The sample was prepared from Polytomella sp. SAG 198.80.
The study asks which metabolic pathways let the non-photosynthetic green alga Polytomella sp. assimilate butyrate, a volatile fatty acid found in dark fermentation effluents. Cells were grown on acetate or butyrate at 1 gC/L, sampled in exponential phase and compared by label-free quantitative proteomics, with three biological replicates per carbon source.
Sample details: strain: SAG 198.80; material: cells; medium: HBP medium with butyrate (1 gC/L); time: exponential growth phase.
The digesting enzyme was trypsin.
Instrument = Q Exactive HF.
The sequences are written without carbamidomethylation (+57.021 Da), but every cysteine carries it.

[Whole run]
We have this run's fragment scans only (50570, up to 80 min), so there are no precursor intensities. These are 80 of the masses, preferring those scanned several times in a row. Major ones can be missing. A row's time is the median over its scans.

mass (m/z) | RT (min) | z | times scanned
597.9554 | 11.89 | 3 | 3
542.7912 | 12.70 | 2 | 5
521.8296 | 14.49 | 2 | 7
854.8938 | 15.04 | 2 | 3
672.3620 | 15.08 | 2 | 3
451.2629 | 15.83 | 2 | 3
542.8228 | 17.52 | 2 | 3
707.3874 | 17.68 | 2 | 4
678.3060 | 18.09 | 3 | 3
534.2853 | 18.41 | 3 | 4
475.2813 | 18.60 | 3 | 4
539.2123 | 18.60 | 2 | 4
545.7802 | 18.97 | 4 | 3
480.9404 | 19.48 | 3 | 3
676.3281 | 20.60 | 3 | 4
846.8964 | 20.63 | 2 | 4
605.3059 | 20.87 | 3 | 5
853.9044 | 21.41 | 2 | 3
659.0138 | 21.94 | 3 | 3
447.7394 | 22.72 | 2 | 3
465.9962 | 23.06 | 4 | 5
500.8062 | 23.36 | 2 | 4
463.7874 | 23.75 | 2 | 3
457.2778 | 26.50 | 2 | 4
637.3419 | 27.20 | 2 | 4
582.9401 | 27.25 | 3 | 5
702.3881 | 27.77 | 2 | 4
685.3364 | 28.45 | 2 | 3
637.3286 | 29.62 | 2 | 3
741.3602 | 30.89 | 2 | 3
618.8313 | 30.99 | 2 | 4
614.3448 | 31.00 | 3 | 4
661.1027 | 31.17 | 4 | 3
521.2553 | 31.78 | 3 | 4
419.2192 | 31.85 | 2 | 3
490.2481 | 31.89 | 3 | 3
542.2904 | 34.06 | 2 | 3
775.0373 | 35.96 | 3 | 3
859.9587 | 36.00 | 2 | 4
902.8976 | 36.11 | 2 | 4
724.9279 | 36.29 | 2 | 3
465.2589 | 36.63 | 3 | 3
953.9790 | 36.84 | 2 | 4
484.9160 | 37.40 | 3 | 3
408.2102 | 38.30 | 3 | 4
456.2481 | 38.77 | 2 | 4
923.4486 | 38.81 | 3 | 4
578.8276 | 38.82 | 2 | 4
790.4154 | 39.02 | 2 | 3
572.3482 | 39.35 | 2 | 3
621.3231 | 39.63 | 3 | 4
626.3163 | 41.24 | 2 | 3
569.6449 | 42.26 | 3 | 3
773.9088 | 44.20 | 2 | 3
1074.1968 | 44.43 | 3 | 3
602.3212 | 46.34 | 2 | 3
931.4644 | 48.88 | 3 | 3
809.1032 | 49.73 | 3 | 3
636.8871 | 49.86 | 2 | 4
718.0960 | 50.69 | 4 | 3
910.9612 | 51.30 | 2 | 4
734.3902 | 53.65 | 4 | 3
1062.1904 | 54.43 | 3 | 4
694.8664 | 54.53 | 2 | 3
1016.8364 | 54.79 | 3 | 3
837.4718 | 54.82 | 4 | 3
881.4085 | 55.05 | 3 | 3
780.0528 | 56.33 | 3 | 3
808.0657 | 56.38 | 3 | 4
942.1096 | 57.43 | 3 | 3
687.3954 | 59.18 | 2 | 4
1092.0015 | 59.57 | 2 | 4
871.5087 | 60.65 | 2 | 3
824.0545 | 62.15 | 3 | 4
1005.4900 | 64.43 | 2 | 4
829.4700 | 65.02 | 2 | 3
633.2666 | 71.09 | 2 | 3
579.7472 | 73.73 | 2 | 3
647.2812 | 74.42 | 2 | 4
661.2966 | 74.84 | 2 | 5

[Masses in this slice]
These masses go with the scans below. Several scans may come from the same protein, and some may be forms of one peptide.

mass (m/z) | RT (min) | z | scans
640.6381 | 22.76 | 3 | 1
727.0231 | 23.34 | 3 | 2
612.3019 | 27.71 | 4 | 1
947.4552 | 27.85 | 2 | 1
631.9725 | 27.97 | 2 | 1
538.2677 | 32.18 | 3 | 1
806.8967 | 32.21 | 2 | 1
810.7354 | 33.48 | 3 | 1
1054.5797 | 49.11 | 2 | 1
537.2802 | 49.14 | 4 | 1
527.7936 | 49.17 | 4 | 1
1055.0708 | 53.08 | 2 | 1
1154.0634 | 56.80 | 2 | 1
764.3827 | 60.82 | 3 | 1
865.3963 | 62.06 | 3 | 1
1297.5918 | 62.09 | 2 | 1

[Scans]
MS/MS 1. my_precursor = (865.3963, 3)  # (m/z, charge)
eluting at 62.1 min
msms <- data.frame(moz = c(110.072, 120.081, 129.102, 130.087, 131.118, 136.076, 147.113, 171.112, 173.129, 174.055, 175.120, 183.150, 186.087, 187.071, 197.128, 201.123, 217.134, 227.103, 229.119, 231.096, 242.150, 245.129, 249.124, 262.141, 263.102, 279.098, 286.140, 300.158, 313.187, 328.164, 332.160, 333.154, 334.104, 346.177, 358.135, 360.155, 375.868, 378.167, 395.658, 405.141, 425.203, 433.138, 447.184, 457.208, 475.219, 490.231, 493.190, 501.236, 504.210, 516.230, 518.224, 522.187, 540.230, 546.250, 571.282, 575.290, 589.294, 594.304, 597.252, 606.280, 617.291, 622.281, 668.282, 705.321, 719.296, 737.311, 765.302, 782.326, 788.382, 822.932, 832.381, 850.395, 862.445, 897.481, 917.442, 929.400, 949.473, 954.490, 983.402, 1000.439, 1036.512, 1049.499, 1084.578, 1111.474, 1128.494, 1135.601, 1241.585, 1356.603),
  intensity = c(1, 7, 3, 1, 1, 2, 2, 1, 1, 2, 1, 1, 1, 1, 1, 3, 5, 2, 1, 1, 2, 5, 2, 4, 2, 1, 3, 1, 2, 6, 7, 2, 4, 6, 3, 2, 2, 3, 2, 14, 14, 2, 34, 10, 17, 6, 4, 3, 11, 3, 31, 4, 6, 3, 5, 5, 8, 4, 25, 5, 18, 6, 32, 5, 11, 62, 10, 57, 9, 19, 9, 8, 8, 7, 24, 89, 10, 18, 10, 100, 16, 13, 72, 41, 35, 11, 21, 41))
Fragment annotation: 147.113 [y1], 262.141 [y2], 425.203 [y3], 540.230 [y4], 597.252 [y5], 668.282 [y6], 782.326 [y7], 929.400 [y8], 1000.439 [y9], 1128.494 [y10], 1241.585 [y11], 1356.603 [y12], 332.160 [b2], 447.184 [b3], 518.224 [b4], 617.291 [b5], 129.102 [y1-H2O], 130.087 [y1-NH3], 765.302 [y7-NH3], 983.402 [y9-NH3], 1111.474 [y10-NH3], 490.231 [a4], 589.294 [a5], 171.112 [internal AV], 186.087 [internal NA], 187.071 [internal DA], 197.128 [internal VP], 201.123 [internal DL-CO], 217.134 [internal PF-CO], 229.119 [internal DL], 231.096 [internal TE], 242.150 [internal LQ], 245.129 [internal PF], 249.124 [internal FT], 263.102 [internal FD], 279.098 [internal DY], 286.140 [internal DAV], 313.187 [internal LQA], 328.164 [internal PFT-H2O], 333.154 [internal AFN], 334.104 [internal W(+31.99)D], 346.177 [internal PFT], 358.135 [internal NAGD], 360.155 [internal FTE-H2O], 378.167 [internal FTE], 405.141 [internal W(+31.99)DA], 475.219 [internal PFTE], 493.190 [internal TEFD], 504.210 [internal W(+31.99)DAV], 737.311 [internal PFTEFD], 120.081 [imm(F)], 136.076 [imm(Y)]
Call: LW(+31.99)DAVPFTEFDLQAFNAGDYDK
Assignment confidence: 90%
From: Alpha-1,4 glucan phosphorylase (PPAR00522_LOCUS10682, A0A7S0V133, Polytomella parva)

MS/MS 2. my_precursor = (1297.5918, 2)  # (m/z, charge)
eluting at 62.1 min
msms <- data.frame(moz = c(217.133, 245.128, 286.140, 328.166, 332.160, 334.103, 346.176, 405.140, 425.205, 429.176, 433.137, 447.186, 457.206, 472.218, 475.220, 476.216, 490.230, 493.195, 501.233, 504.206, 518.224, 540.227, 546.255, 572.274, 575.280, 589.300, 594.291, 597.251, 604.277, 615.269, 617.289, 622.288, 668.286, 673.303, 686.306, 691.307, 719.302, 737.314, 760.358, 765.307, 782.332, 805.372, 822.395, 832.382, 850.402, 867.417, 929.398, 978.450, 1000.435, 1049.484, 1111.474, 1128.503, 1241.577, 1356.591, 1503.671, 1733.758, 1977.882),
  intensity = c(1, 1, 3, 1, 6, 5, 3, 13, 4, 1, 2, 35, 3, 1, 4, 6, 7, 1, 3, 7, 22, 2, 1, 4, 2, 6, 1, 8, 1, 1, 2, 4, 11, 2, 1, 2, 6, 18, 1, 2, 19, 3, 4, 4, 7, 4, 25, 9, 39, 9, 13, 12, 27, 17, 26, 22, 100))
The same neutral mass as scan 1, in a different charge state and at about the same time. The peaks in common include that scan's y5, y6, y7, y8, y9, y10, y11 and y12.
Fragment annotation: 425.205 [y3], 540.227 [y4], 597.251 [y5], 668.286 [y6], 782.332 [y7], 929.398 [y8], 1000.435 [y9], 1128.503 [y10], 1241.577 [y11], 1356.591 [y12], 1503.671 [y13], 1733.758 [y15], 1977.882 [y17], 332.160 [b2], 447.186 [b3], 518.224 [b4], 617.289 [b5], 765.307 [y7-NH3], 1111.474 [y10-NH3], 429.176 [b3-H2O], 490.230 [a4], 589.300 [a5], 217.133 [internal PF-CO], 245.128 [internal PF], 286.140 [internal DAV], 328.166 [internal PFT-H2O], 334.103 [internal W(+31.99)D], 346.176 [internal PFT], 405.140 [internal W(+31.99)DA], 475.220 [internal PFTE], 493.195 [internal TEFD], 504.206 [internal W(+31.99)DAV], 622.288 [internal PFTEF], 737.314 [internal PFTEFD]
Call: LW(+31.99)DAVPFTEFDLQAFNAGDYDK
Assignment confidence: 90%
From: Alpha-1,4 glucan phosphorylase (PPAR00522_LOCUS10682, A0A7S0V133, Polytomella parva)

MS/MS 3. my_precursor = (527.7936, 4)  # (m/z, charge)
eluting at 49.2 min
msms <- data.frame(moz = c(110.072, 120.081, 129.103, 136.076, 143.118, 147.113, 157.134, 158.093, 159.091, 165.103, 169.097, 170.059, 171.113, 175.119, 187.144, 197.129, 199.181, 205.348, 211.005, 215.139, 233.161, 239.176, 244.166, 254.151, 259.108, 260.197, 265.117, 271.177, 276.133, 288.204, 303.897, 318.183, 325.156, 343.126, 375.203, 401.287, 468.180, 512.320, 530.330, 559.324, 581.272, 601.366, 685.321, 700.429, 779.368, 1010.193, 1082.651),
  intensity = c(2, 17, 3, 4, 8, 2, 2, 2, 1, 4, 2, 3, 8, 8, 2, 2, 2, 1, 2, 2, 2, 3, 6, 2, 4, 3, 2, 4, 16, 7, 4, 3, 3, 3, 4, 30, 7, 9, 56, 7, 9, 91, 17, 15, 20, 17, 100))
Fragment annotation: 175.119 [y1], 288.204 [y2], 401.287 [y3], 530.330 [y4], 601.366 [y5], 700.429 [y6], 1082.651 [y10], 171.113 [b2], 318.183 [b3], 559.324 [b5], 158.093 [y1-NH3], 271.177 [y2-NH3], 512.320 [y4-H2O], 143.118 [a2], 187.144 [internal TI-CO], 197.129 [internal TI-H2O], 215.139 [internal TI], 276.133 [internal FQ], 375.203 [internal VFQ], 110.072 [imm(H)], 120.081 [imm(F)]
Call: AVFQLNDTHPTIAVAELLR
Assignment confidence: 99%
From: Alpha-1,4 glucan phosphorylase (PPAR00522_LOCUS10682, A0A7S0V133, Polytomella parva)

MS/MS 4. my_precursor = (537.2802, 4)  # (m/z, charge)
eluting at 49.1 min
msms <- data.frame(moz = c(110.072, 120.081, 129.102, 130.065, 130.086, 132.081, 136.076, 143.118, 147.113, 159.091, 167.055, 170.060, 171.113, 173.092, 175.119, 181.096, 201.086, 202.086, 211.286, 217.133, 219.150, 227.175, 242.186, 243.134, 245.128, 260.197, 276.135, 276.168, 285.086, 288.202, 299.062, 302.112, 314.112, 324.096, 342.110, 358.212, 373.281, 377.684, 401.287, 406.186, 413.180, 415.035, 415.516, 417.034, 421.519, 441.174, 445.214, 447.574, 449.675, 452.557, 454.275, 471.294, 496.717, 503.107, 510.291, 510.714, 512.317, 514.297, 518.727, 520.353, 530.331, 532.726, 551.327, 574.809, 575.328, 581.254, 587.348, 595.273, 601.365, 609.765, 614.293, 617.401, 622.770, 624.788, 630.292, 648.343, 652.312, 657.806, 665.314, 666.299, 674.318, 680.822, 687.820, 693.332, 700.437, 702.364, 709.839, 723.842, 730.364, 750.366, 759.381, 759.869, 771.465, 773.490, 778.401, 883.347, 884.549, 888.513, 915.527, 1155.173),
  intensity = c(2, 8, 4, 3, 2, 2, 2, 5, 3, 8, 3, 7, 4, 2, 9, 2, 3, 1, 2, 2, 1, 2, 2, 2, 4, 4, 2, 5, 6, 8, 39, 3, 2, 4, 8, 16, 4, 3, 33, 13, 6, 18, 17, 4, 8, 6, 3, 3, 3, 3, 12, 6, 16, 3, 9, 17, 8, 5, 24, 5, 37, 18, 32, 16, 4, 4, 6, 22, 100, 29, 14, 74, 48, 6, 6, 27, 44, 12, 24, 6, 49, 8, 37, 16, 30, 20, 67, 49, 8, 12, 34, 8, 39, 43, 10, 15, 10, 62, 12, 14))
Against scan 3, this peptide measures about 37.95 Da heavier. The peaks in common include scan 3's b2, y1, y2, y3, y4, y5 and y6.
Fragment annotation: 175.119 [y1], 288.202 [y2], 401.287 [y3], 530.331 [y4], 601.365 [y5], 700.437 [y6], 771.465 [y7], 884.549 [y8], 171.113 [b2], 532.726 [b9^2], 581.254 [b10^2], 723.842 [b13^2], 512.317 [y4-H2O], 622.770 [b11-H2O^2], 143.118 [a2], 110.072 [imm(H)], 120.081 [imm(F)]
Call: AVFQLNDTHPTIAVAELLR + a calcium ion in place of two protons (+37.947 Da) (site open)
Assignment confidence: 90%
From: Alpha-1,4 glucan phosphorylase (PPAR00522_LOCUS10682, A0A7S0V133, Polytomella parva)

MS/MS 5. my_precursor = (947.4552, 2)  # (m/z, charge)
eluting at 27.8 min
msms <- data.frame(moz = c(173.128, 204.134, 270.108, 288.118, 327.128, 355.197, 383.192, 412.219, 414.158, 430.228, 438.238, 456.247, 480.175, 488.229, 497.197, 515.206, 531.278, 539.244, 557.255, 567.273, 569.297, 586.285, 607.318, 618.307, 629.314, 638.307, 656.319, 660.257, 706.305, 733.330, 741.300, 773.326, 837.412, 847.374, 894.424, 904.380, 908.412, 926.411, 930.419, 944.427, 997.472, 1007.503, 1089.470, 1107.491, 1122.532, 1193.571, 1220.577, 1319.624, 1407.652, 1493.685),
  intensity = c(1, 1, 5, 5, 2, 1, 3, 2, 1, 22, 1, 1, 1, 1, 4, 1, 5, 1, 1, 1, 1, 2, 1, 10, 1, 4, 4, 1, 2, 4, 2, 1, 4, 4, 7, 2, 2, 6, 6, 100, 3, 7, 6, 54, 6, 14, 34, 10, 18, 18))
Fragment annotation: 204.134 [y2], 430.228 [y4], 531.278 [y5], 618.307 [y6], 733.330 [y7], 847.374 [y8], 944.427 [y9], 1107.491 [y10], 1220.577 [y11], 1319.624 [y12], 1493.685 [y14], 288.118 [b3], 488.229 [b5], 412.219 [y4-H2O], 926.411 [y9-H2O], 1089.470 [y10-H2O], 270.108 [b3-H2O], 383.192 [b4-H2O], 557.255 [b6-H2O], 656.319 [b7-H2O], 327.128 [internal PND], 414.158 [internal PNDS], 515.206 [internal PNDST]
Call: AESISSVLYPNDSTPEGK
Assignment confidence: 99%
From: Alpha-1,4 glucan phosphorylase (PPAR00522_LOCUS10682, A0A7S0V133, Polytomella parva)

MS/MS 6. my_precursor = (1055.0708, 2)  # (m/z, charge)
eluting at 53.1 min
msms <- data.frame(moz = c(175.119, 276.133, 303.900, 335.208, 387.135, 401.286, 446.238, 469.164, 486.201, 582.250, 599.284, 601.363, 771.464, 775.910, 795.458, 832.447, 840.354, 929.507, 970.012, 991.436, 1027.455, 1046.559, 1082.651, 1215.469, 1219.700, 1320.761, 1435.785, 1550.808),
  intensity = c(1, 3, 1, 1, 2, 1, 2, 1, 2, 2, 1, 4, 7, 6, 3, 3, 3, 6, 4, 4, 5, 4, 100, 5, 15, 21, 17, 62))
Against scan 3, this peptide measures about 0.98 Da heavier. The peaks in common include that scan's y1, y3, y5 and y10.
Fragment annotation: 175.119 [y1], 401.286 [y3], 601.363 [y5], 771.464 [y7], 1082.651 [y10], 1219.700 [y11], 1320.761 [y12], 1435.785 [y13], 1550.808 [y14], 775.910 [y14^2], 832.447 [y15^2], 970.012 [y17^2], 446.238 [b4], 1046.559 [prec-NH3^2], 276.133 [internal FQ], 469.164 [internal N(+0.98)DTH]
Call: AVFQLN(+0.98)DTHPTIAVAELLR
Assignment confidence: 99%
From: Alpha-1,4 glucan phosphorylase (PPAR00522_LOCUS10682, A0A7S0V133, Polytomella parva)

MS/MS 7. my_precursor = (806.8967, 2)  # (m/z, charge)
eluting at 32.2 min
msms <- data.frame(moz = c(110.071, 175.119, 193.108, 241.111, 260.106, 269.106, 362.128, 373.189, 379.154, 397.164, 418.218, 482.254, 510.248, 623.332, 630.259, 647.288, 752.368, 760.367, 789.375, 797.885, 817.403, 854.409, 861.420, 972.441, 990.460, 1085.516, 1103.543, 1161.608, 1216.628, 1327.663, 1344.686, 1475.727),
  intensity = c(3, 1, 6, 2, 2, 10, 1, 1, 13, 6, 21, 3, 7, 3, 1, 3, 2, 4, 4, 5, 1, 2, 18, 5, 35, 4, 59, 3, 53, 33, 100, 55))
Fragment annotation: 175.119 [y1], 418.218 [y3], 647.288 [y5], 760.367 [y6], 861.420 [y7], 990.460 [y8], 1103.543 [y9], 1216.628 [y10], 1344.686 [y11], 1475.727 [y12], 269.106 [b2], 397.164 [b3], 510.248 [b4], 623.332 [b5], 752.368 [b6], 630.259 [y5-NH3], 1327.663 [y11-NH3], 379.154 [b3-H2O], 241.111 [a2], 482.254 [a4], 797.885 [prec-H2O^2], 260.106 [internal MQ], 373.189 [internal MQI], 110.071 [imm(H)]
Call: HMQIIETINDGWR
Assignment confidence: 99%
From: Alpha-1,4 glucan phosphorylase (PPAR00522_LOCUS10682, A0A7S0V133, Polytomella parva)

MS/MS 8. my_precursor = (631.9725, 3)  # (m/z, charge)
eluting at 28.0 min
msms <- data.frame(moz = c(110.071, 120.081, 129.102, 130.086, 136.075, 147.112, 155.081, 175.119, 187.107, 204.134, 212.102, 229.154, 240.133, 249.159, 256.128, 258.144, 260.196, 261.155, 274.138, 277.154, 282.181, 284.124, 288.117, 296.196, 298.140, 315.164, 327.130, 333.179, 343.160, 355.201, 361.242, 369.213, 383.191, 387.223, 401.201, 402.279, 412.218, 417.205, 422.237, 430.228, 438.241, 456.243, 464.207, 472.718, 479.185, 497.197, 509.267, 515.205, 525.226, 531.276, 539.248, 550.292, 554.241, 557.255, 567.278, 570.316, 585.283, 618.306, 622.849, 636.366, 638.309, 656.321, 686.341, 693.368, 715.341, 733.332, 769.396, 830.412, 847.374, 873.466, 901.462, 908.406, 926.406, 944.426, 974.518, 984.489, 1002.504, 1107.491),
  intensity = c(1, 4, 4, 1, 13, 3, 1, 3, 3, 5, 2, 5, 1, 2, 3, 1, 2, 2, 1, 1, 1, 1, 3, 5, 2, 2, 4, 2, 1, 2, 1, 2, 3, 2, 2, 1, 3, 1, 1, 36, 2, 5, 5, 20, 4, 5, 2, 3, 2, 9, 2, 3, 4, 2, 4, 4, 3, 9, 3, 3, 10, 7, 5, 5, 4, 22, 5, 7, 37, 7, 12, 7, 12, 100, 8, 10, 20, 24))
The same neutral mass as scan 5, at another charge and at about the same time. Recurring here: scan 5's y2, y4, y5, y6, y7, y8, y9 and y10.
Fragment annotation: 147.112 [y1], 204.134 [y2], 333.179 [y3], 430.228 [y4], 531.276 [y5], 618.306 [y6], 733.332 [y7], 847.374 [y8], 944.426 [y9], 472.718 [y9^2], 1107.491 [y10], 288.117 [b3], 401.201 [b4], 129.102 [y1-H2O], 130.086 [y1-NH3], 187.107 [y2-NH3], 315.164 [y3-H2O], 412.218 [y4-H2O], 464.207 [y9-NH3^2], 383.191 [b4-H2O], 557.255 [b6-H2O], 656.321 [b7-H2O], 212.102 [internal PN], 249.159 [internal LY-CO], 256.128 [internal SSV-H2O], 274.138 [internal SSV], 277.154 [internal LY], 284.124 [internal PEG], 327.130 [internal PND], 387.223 [internal ISSV], 515.205 [internal PNDST], 136.075 [imm(Y)]
Call: AESISSVLYPNDSTPEGK
Assignment confidence: 99%
From: Alpha-1,4 glucan phosphorylase (PPAR00522_LOCUS10682, A0A7S0V133, Polytomella parva)

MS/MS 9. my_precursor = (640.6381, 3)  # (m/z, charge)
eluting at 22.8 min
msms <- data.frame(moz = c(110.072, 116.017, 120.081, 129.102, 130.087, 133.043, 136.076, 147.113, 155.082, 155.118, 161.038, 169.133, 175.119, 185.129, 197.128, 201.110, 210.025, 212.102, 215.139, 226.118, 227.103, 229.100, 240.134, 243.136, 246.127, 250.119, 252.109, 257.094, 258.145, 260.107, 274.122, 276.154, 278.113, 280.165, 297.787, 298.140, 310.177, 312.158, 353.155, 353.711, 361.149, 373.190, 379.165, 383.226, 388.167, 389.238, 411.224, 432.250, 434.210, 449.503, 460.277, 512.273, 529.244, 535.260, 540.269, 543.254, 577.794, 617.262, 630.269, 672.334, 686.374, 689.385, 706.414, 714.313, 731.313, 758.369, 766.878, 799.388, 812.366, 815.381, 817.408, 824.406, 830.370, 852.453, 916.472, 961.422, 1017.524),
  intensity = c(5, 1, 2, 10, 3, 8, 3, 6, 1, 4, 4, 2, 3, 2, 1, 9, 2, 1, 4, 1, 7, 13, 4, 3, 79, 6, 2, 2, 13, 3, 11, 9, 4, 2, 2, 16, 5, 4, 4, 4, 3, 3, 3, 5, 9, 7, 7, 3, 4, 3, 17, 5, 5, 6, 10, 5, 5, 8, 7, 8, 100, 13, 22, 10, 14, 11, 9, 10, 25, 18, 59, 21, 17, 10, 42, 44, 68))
Fragment annotation: 147.113 [y1], 276.154 [y2], 389.238 [y3], 460.277 [y4], 686.374 [y6], 817.408 [y7], 916.472 [y8], 1017.524 [y9], 577.794 [y10^2], 766.878 [y13^2], 274.122 [b2], 388.167 [b3], 129.102 [y1-H2O], 130.087 [y1-NH3], 258.145 [y2-H2O], 799.388 [y7-H2O], 758.369 [y13-NH3^2], 815.381 [y14-NH3^2], 543.254 [b9-H2O^2], 133.043 [a1], 246.127 [a2], 185.129 [internal AL], 215.139 [internal LE-CO], 227.103 [internal PE], 229.100 [internal MP], 243.136 [internal LE], 250.119 [internal NY-CO], 252.109 [internal NH], 278.113 [internal NY], 298.140 [internal PEA], 353.155 [internal TNH], 411.224 [internal PEAL], 540.269 [internal PEALE], 110.072 [imm(H)], 136.076 [imm(Y)]
Call: CLNYTNHTVMPEALEK
Assignment confidence: 99%
From: Alpha-1,4 glucan phosphorylase (PPAR00522_LOCUS10682, A0A7S0V133, Polytomella parva)

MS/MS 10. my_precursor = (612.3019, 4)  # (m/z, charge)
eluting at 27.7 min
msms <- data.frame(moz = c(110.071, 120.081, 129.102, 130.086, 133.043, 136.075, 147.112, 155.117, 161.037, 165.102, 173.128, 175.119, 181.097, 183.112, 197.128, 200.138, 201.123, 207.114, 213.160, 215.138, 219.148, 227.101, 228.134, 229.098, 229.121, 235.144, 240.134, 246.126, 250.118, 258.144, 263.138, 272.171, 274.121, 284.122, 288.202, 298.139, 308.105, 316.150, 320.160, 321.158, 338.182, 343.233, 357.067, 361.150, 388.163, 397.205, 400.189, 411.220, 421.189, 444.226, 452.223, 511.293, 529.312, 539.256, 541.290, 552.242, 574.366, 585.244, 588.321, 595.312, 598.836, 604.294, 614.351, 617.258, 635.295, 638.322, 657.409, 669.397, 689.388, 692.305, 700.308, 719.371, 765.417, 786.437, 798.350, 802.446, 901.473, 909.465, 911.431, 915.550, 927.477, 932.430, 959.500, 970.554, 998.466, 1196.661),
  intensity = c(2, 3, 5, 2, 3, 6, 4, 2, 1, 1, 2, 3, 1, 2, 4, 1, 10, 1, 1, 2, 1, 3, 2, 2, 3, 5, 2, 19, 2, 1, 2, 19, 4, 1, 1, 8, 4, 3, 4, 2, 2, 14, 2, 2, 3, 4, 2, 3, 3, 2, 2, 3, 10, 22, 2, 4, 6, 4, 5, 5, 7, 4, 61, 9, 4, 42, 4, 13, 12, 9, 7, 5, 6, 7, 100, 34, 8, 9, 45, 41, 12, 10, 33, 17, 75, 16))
Against scan 9, this peptide measures about 526.29 Da heavier. Recurring here: that scan's b2, b3 and y1.
Fragment annotation: 147.112 [y1], 343.233 [y3], 529.312 [y4], 657.409 [y5], 1196.661 [y10], 598.836 [y10^2], 274.121 [b2], 388.163 [b3], 552.242 [b9^2], 129.102 [y1-H2O], 130.086 [y1-NH3], 617.258 [b10-NH3^2], 133.043 [a1], 246.126 [a2], 110.071 [imm(H)], 136.075 [imm(Y)]
Call: CLNYTNHTVM(+15.99)PEALEKWPVK
Assignment confidence: 99%
From: Alpha-1,4 glucan phosphorylase (PPAR00522_LOCUS10682, A0A7S0V133, Polytomella parva)

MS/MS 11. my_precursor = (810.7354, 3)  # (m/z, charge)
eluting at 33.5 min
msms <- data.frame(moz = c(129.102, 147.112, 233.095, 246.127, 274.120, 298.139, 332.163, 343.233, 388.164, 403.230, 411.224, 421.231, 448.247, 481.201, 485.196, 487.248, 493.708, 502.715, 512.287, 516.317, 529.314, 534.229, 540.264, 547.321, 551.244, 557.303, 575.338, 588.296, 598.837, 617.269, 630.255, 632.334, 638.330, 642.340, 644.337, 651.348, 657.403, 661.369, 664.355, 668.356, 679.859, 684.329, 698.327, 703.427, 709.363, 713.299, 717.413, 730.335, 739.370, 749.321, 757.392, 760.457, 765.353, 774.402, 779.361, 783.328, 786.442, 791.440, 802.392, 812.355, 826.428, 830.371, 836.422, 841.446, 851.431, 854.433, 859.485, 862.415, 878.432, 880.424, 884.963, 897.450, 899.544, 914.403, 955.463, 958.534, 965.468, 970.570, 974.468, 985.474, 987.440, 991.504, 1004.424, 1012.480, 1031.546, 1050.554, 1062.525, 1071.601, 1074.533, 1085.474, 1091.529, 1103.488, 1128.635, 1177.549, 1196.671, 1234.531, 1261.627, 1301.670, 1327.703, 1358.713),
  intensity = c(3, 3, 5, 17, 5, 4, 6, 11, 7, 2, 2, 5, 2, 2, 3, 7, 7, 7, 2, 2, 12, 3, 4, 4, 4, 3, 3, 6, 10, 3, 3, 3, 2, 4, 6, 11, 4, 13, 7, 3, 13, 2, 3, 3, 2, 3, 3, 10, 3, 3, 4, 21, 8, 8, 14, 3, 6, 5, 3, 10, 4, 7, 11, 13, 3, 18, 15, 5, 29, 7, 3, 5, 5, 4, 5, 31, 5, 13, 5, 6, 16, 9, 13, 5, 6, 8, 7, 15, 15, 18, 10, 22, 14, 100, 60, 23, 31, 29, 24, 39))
Against scan 10, the neutral mass is about 15.99 Da lighter. Shared peaks include scan 10's b2, b3, y1, y3, y4, y5, y10 and y10^2.
Fragment annotation: 147.112 [y1], 343.233 [y3], 529.314 [y4], 657.403 [y5], 786.442 [y6], 970.570 [y8], 1196.671 [y10], 598.837 [y10^2], 1327.703 [y11], 664.355 [y11^2], 757.392 [y19^3], 274.120 [b2], 388.164 [b3], 1004.424 [b8], 502.715 [b8^2], 1103.488 [b9], 1234.531 [b10], 129.102 [y1-H2O], 512.287 [y4-NH3], 493.708 [b8-H2O^2], 1085.474 [b9-H2O], 246.127 [a2], 298.139 [internal PEA], 332.163 [internal TVM], 411.224 [internal PEAL], 540.264 [internal PEALE], 557.303 [internal LEKW], 668.356 [internal PEALEK]
Call: CLNYTNHTVMPEALEKWPVK
Assignment confidence: 99%
From: Alpha-1,4 glucan phosphorylase (PPAR00522_LOCUS10682, A0A7S0V133, Polytomella parva)

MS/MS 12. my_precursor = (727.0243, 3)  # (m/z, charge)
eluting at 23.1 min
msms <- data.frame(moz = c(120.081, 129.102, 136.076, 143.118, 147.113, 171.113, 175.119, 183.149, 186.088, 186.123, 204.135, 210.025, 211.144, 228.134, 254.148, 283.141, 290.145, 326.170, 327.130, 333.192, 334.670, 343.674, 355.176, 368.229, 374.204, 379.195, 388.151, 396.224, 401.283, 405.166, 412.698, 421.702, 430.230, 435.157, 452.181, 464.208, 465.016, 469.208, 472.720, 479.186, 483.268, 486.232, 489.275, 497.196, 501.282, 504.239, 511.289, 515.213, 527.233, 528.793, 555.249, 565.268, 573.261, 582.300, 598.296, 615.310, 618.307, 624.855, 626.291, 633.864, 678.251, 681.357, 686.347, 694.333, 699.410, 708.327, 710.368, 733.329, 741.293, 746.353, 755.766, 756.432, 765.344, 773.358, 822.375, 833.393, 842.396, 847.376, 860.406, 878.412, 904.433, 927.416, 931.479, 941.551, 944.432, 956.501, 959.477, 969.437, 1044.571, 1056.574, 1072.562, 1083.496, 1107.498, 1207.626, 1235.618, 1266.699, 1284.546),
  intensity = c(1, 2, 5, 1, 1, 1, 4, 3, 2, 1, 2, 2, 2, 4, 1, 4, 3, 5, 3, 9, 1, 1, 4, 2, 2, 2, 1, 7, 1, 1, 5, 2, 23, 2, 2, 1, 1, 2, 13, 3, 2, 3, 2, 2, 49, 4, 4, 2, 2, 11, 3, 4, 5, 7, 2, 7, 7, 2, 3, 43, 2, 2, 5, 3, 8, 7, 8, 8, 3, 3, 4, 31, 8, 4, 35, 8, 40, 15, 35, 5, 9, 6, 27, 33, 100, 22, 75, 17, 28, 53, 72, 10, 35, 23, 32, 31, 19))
Compared with scan 5, the neutral mass is about 285.16 Da heavier. The peaks in common include scan 5's y2, y4, y6, y7, y8, y9 and y10. Moved by the same mass: that scan's b3 to 573.261 (b5 here).
Fragment annotation: 147.113 [y1], 204.135 [y2], 430.230 [y4], 618.307 [y6], 733.329 [y7], 847.376 [y8], 944.432 [y9], 472.720 [y9^2], 1107.498 [y10], 486.232 [b4], 573.261 [b5], 686.347 [b6], 343.674 [b6^2], 860.406 [b8], 959.477 [b9], 1072.562 [b10], 1235.618 [b11], 129.102 [y1-H2O], 186.123 [y2-H2O], 927.416 [y9-NH3], 464.208 [y9-NH3^2], 469.208 [b4-NH3], 555.249 [b5-H2O], 334.670 [b6-H2O^2], 842.396 [b8-H2O], 421.702 [b8-H2O^2], 931.479 [a9], 1044.571 [a10], 1207.626 [a11], 327.130 [internal PND], 374.204 [internal LYP], 136.076 [imm(Y)]
Call: ERAESISSVLYPNDSTPEGK
Assignment confidence: 99%
From: Alpha-1,4 glucan phosphorylase (PPAR00522_LOCUS10682, A0A7S0V133, Polytomella parva)

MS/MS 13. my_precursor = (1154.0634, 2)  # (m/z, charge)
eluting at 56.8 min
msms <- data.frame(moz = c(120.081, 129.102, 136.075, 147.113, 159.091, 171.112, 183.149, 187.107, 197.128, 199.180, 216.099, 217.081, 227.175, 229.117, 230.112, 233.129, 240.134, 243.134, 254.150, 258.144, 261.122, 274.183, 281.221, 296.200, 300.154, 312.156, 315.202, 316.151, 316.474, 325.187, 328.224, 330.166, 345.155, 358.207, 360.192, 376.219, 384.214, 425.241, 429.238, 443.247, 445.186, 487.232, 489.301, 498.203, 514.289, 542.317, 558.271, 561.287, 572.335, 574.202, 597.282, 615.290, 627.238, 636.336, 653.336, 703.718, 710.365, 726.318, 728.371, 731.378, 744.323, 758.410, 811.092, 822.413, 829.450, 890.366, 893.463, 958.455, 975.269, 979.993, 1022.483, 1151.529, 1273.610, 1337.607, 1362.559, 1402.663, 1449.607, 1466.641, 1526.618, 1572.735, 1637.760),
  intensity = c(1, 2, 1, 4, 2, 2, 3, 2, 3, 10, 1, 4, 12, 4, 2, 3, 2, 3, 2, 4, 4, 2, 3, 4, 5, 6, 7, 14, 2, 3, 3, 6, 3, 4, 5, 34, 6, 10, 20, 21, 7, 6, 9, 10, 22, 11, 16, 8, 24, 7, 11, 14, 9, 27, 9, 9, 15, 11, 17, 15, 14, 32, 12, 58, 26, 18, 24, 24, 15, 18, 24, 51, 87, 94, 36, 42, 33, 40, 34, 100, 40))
Fragment annotation: 147.113 [y1], 376.219 [y3], 489.301 [y4], 636.336 [y5], 822.413 [y6], 893.463 [y7], 1022.483 [y8], 1151.529 [y9], 1337.607 [y10], 1466.641 [y11], 227.175 [b2], 328.224 [b3], 443.247 [b4], 542.317 [b5], 728.371 [b7], 129.102 [y1-H2O], 258.144 [y2-NH3], 358.207 [y3-H2O], 572.335 [y5-CH4SO], 829.450 [y7-CH4SO], 1273.610 [y10-CH4SO], 1402.663 [y11-CH4SO], 1449.607 [y11-NH3], 425.241 [b4-H2O], 710.365 [b7-H2O], 199.180 [a2], 300.154 [internal EGL], 312.156 [internal LTD-H2O], 316.151 [internal TDV], 330.166 [internal LTD], 159.091 [imm(W)]
Call: LLTDVEGLEWEEAWM(+15.99)ITQK
Assignment confidence: 99%
From: Alpha-1,4 glucan phosphorylase (PPAR00522_LOCUS10682, A0A7S0V133, Polytomella parva)

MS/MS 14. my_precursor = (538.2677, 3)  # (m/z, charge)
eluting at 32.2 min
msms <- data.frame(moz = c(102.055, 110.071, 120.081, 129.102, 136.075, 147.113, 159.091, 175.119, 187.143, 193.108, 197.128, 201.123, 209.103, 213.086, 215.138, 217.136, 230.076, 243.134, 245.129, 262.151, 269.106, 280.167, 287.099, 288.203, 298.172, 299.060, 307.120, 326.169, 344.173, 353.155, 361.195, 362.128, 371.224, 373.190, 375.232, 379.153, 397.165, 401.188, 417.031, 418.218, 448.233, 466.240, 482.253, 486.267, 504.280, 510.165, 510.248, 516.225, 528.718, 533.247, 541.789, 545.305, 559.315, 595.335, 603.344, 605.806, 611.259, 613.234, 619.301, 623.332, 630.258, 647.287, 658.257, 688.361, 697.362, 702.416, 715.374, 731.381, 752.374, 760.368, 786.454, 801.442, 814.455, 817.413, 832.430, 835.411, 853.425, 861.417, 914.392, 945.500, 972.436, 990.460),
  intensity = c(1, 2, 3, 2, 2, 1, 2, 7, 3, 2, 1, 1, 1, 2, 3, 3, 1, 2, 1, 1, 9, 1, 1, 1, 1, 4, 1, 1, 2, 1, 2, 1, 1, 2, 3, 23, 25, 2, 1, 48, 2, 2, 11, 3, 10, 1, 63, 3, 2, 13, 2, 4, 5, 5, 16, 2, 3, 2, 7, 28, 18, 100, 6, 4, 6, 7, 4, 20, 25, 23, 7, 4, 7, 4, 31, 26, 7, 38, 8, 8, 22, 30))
Same neutral mass as scan 7, at another charge and at about the same time. Recurring here: that scan's b5, b6, y1, y3, y5, y6, y7 and y8.
Fragment annotation: 175.119 [y1], 361.195 [y2], 418.218 [y3], 533.247 [y4], 647.287 [y5], 760.368 [y6], 861.417 [y7], 990.460 [y8], 269.106 [b2], 397.165 [b3], 510.248 [b4], 623.332 [b5], 752.374 [b6], 853.425 [b7], 344.173 [y2-NH3], 401.188 [y3-NH3], 630.258 [y5-NH3], 379.153 [b3-H2O], 835.411 [b7-H2O], 482.253 [a4], 595.335 [a5], 187.143 [internal TI-CO], 197.128 [internal TI-H2O], 215.138 [internal TI], 230.076 [internal ND], 243.134 [internal IE], 287.099 [internal NDG], 373.190 [internal MQI], 102.055 [imm(E)], 110.071 [imm(H)], 159.091 [imm(W)]
Call: HMQIIETINDGWR
Assignment confidence: 99%
From: Alpha-1,4 glucan phosphorylase (PPAR00522_LOCUS10682, A0A7S0V133, Polytomella parva)

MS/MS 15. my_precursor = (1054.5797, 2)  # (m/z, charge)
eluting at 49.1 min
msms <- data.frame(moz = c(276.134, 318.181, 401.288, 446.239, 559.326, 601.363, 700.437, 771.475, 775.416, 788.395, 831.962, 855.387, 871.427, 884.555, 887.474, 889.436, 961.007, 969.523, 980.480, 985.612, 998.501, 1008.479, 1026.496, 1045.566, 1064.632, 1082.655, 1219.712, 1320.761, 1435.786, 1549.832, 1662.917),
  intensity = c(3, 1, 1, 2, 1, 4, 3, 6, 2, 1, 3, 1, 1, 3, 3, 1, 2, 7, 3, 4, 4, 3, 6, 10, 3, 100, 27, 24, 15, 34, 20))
The same neutral mass as scan 3, at another charge and at about the same time. Shared peaks include scan 3's b3, b5, y3, y5, y6 and y10.
Fragment annotation: 401.288 [y3], 601.363 [y5], 700.437 [y6], 771.475 [y7], 884.555 [y8], 985.612 [y9], 1082.655 [y10], 1219.712 [y11], 1320.761 [y12], 1435.786 [y13], 1549.832 [y14], 775.416 [y14^2], 1662.917 [y15], 831.962 [y15^2], 969.523 [y17^2], 318.181 [b3], 446.239 [b4], 559.326 [b5], 788.395 [b7], 889.436 [b8], 1026.496 [b9], 1064.632 [y10-H2O], 887.474 [y16-NH3^2], 961.007 [y17-NH3^2], 871.427 [b8-H2O], 1008.479 [b9-H2O], 998.501 [a9], 1045.566 [prec-H2O^2], 276.134 [internal FQ]
Call: AVFQLNDTHPTIAVAELLR
Assignment confidence: 99%
From: Alpha-1,4 glucan phosphorylase (PPAR00522_LOCUS10682, A0A7S0V133, Polytomella parva)

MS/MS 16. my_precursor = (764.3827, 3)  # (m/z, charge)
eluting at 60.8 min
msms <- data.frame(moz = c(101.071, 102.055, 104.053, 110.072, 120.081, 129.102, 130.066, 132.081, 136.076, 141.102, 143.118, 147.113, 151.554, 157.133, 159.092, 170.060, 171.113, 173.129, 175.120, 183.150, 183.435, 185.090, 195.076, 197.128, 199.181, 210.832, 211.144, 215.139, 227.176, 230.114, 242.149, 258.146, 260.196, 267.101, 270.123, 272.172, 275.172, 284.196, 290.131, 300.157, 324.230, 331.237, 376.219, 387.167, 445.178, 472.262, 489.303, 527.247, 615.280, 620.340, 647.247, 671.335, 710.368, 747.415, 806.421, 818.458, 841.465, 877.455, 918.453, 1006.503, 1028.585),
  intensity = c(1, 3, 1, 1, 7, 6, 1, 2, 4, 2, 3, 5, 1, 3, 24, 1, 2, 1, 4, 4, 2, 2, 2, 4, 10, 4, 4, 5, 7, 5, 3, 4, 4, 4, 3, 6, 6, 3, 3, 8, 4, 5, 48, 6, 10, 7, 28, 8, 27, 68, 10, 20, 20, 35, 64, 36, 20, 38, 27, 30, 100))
Relative to scan 13, the neutral mass is about 15.99 Da lighter. Recurring here: that scan's b2, y1, y3 and y4. Moved by the same mass: that scan's y5 to 620.340, y6 to 806.421, y8 to 1006.503.
Fragment annotation: 147.113 [y1], 275.172 [y2], 376.219 [y3], 489.303 [y4], 620.340 [y5], 806.421 [y6], 877.455 [y7], 1006.503 [y8], 227.176 [b2], 841.465 [b8], 129.102 [y1-H2O], 258.146 [y2-NH3], 710.368 [b7-H2O], 199.181 [a2], 143.118 [internal GL-CO], 171.113 [internal GL], 197.128 [internal LT-H2O], 215.139 [internal LT], 230.114 [internal TQ], 300.157 [internal EGL], 387.167 [internal EAW], 101.071 [imm(Q)], 102.055 [imm(E)], 104.053 [imm(M)], 159.092 [imm(W)]
Call: LLTDVEGLEWEEAWMITQK
Assignment confidence: 99%
From: Alpha-1,4 glucan phosphorylase (PPAR00522_LOCUS10682, A0A7S0V133, Polytomella parva)

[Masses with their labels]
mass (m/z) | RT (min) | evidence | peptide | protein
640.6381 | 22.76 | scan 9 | CLNYTNHTVMPEALEK | Alpha-1,4 glucan phosphorylase (A0A7S0V133)
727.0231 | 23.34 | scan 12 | ERAESISSVLYPNDSTPEGK | Alpha-1,4 glucan phosphorylase (A0A7S0V133)
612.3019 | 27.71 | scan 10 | CLNYTNHTVM(+15.99)PEALEKWPVK | Alpha-1,4 glucan phosphorylase (A0A7S0V133)
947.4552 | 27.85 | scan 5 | AESISSVLYPNDSTPEGK | Alpha-1,4 glucan phosphorylase (A0A7S0V133)
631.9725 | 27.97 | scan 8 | AESISSVLYPNDSTPEGK | Alpha-1,4 glucan phosphorylase (A0A7S0V133)
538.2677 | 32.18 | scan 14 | HMQIIETINDGWR | Alpha-1,4 glucan phosphorylase (A0A7S0V133)
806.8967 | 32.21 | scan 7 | HMQIIETINDGWR | Alpha-1,4 glucan phosphorylase (A0A7S0V133)
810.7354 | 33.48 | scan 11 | CLNYTNHTVMPEALEKWPVK | Alpha-1,4 glucan phosphorylase (A0A7S0V133)
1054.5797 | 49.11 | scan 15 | AVFQLNDTHPTIAVAELLR | Alpha-1,4 glucan phosphorylase (A0A7S0V133)
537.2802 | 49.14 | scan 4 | AVFQLNDTHPTIAVAELLR, carrying a calcium ion in place of two protons (+37.947 Da) at an undetermined site | Alpha-1,4 glucan phosphorylase (A0A7S0V133)
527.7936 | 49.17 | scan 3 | AVFQLNDTHPTIAVAELLR | Alpha-1,4 glucan phosphorylase (A0A7S0V133)
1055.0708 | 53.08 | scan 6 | AVFQLN(+0.98)DTHPTIAVAELLR | Alpha-1,4 glucan phosphorylase (A0A7S0V133)
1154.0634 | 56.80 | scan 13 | LLTDVEGLEWEEAWM(+15.99)ITQK | Alpha-1,4 glucan phosphorylase (A0A7S0V133)
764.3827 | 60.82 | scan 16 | LLTDVEGLEWEEAWMITQK | Alpha-1,4 glucan phosphorylase (A0A7S0V133)
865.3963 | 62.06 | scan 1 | LW(+31.99)DAVPFTEFDLQAFNAGDYDK | Alpha-1,4 glucan phosphorylase (A0A7S0V133)
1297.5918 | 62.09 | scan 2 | LW(+31.99)DAVPFTEFDLQAFNAGDYDK | Alpha-1,4 glucan phosphorylase (A0A7S0V133)

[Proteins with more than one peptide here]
- Scans 1, 2, 3, 4, 5, 6, 7, 8, 9, 10, 11, 12, 13, 14, 15 and 16: 8 peptides of Alpha-1,4 glucan phosphorylase (PPAR00522_LOCUS10682, A0A7S0V133, Polytomella parva). These scans cover residues 283-304, 310-329, 366-423 and 432-444 of its 879 residues.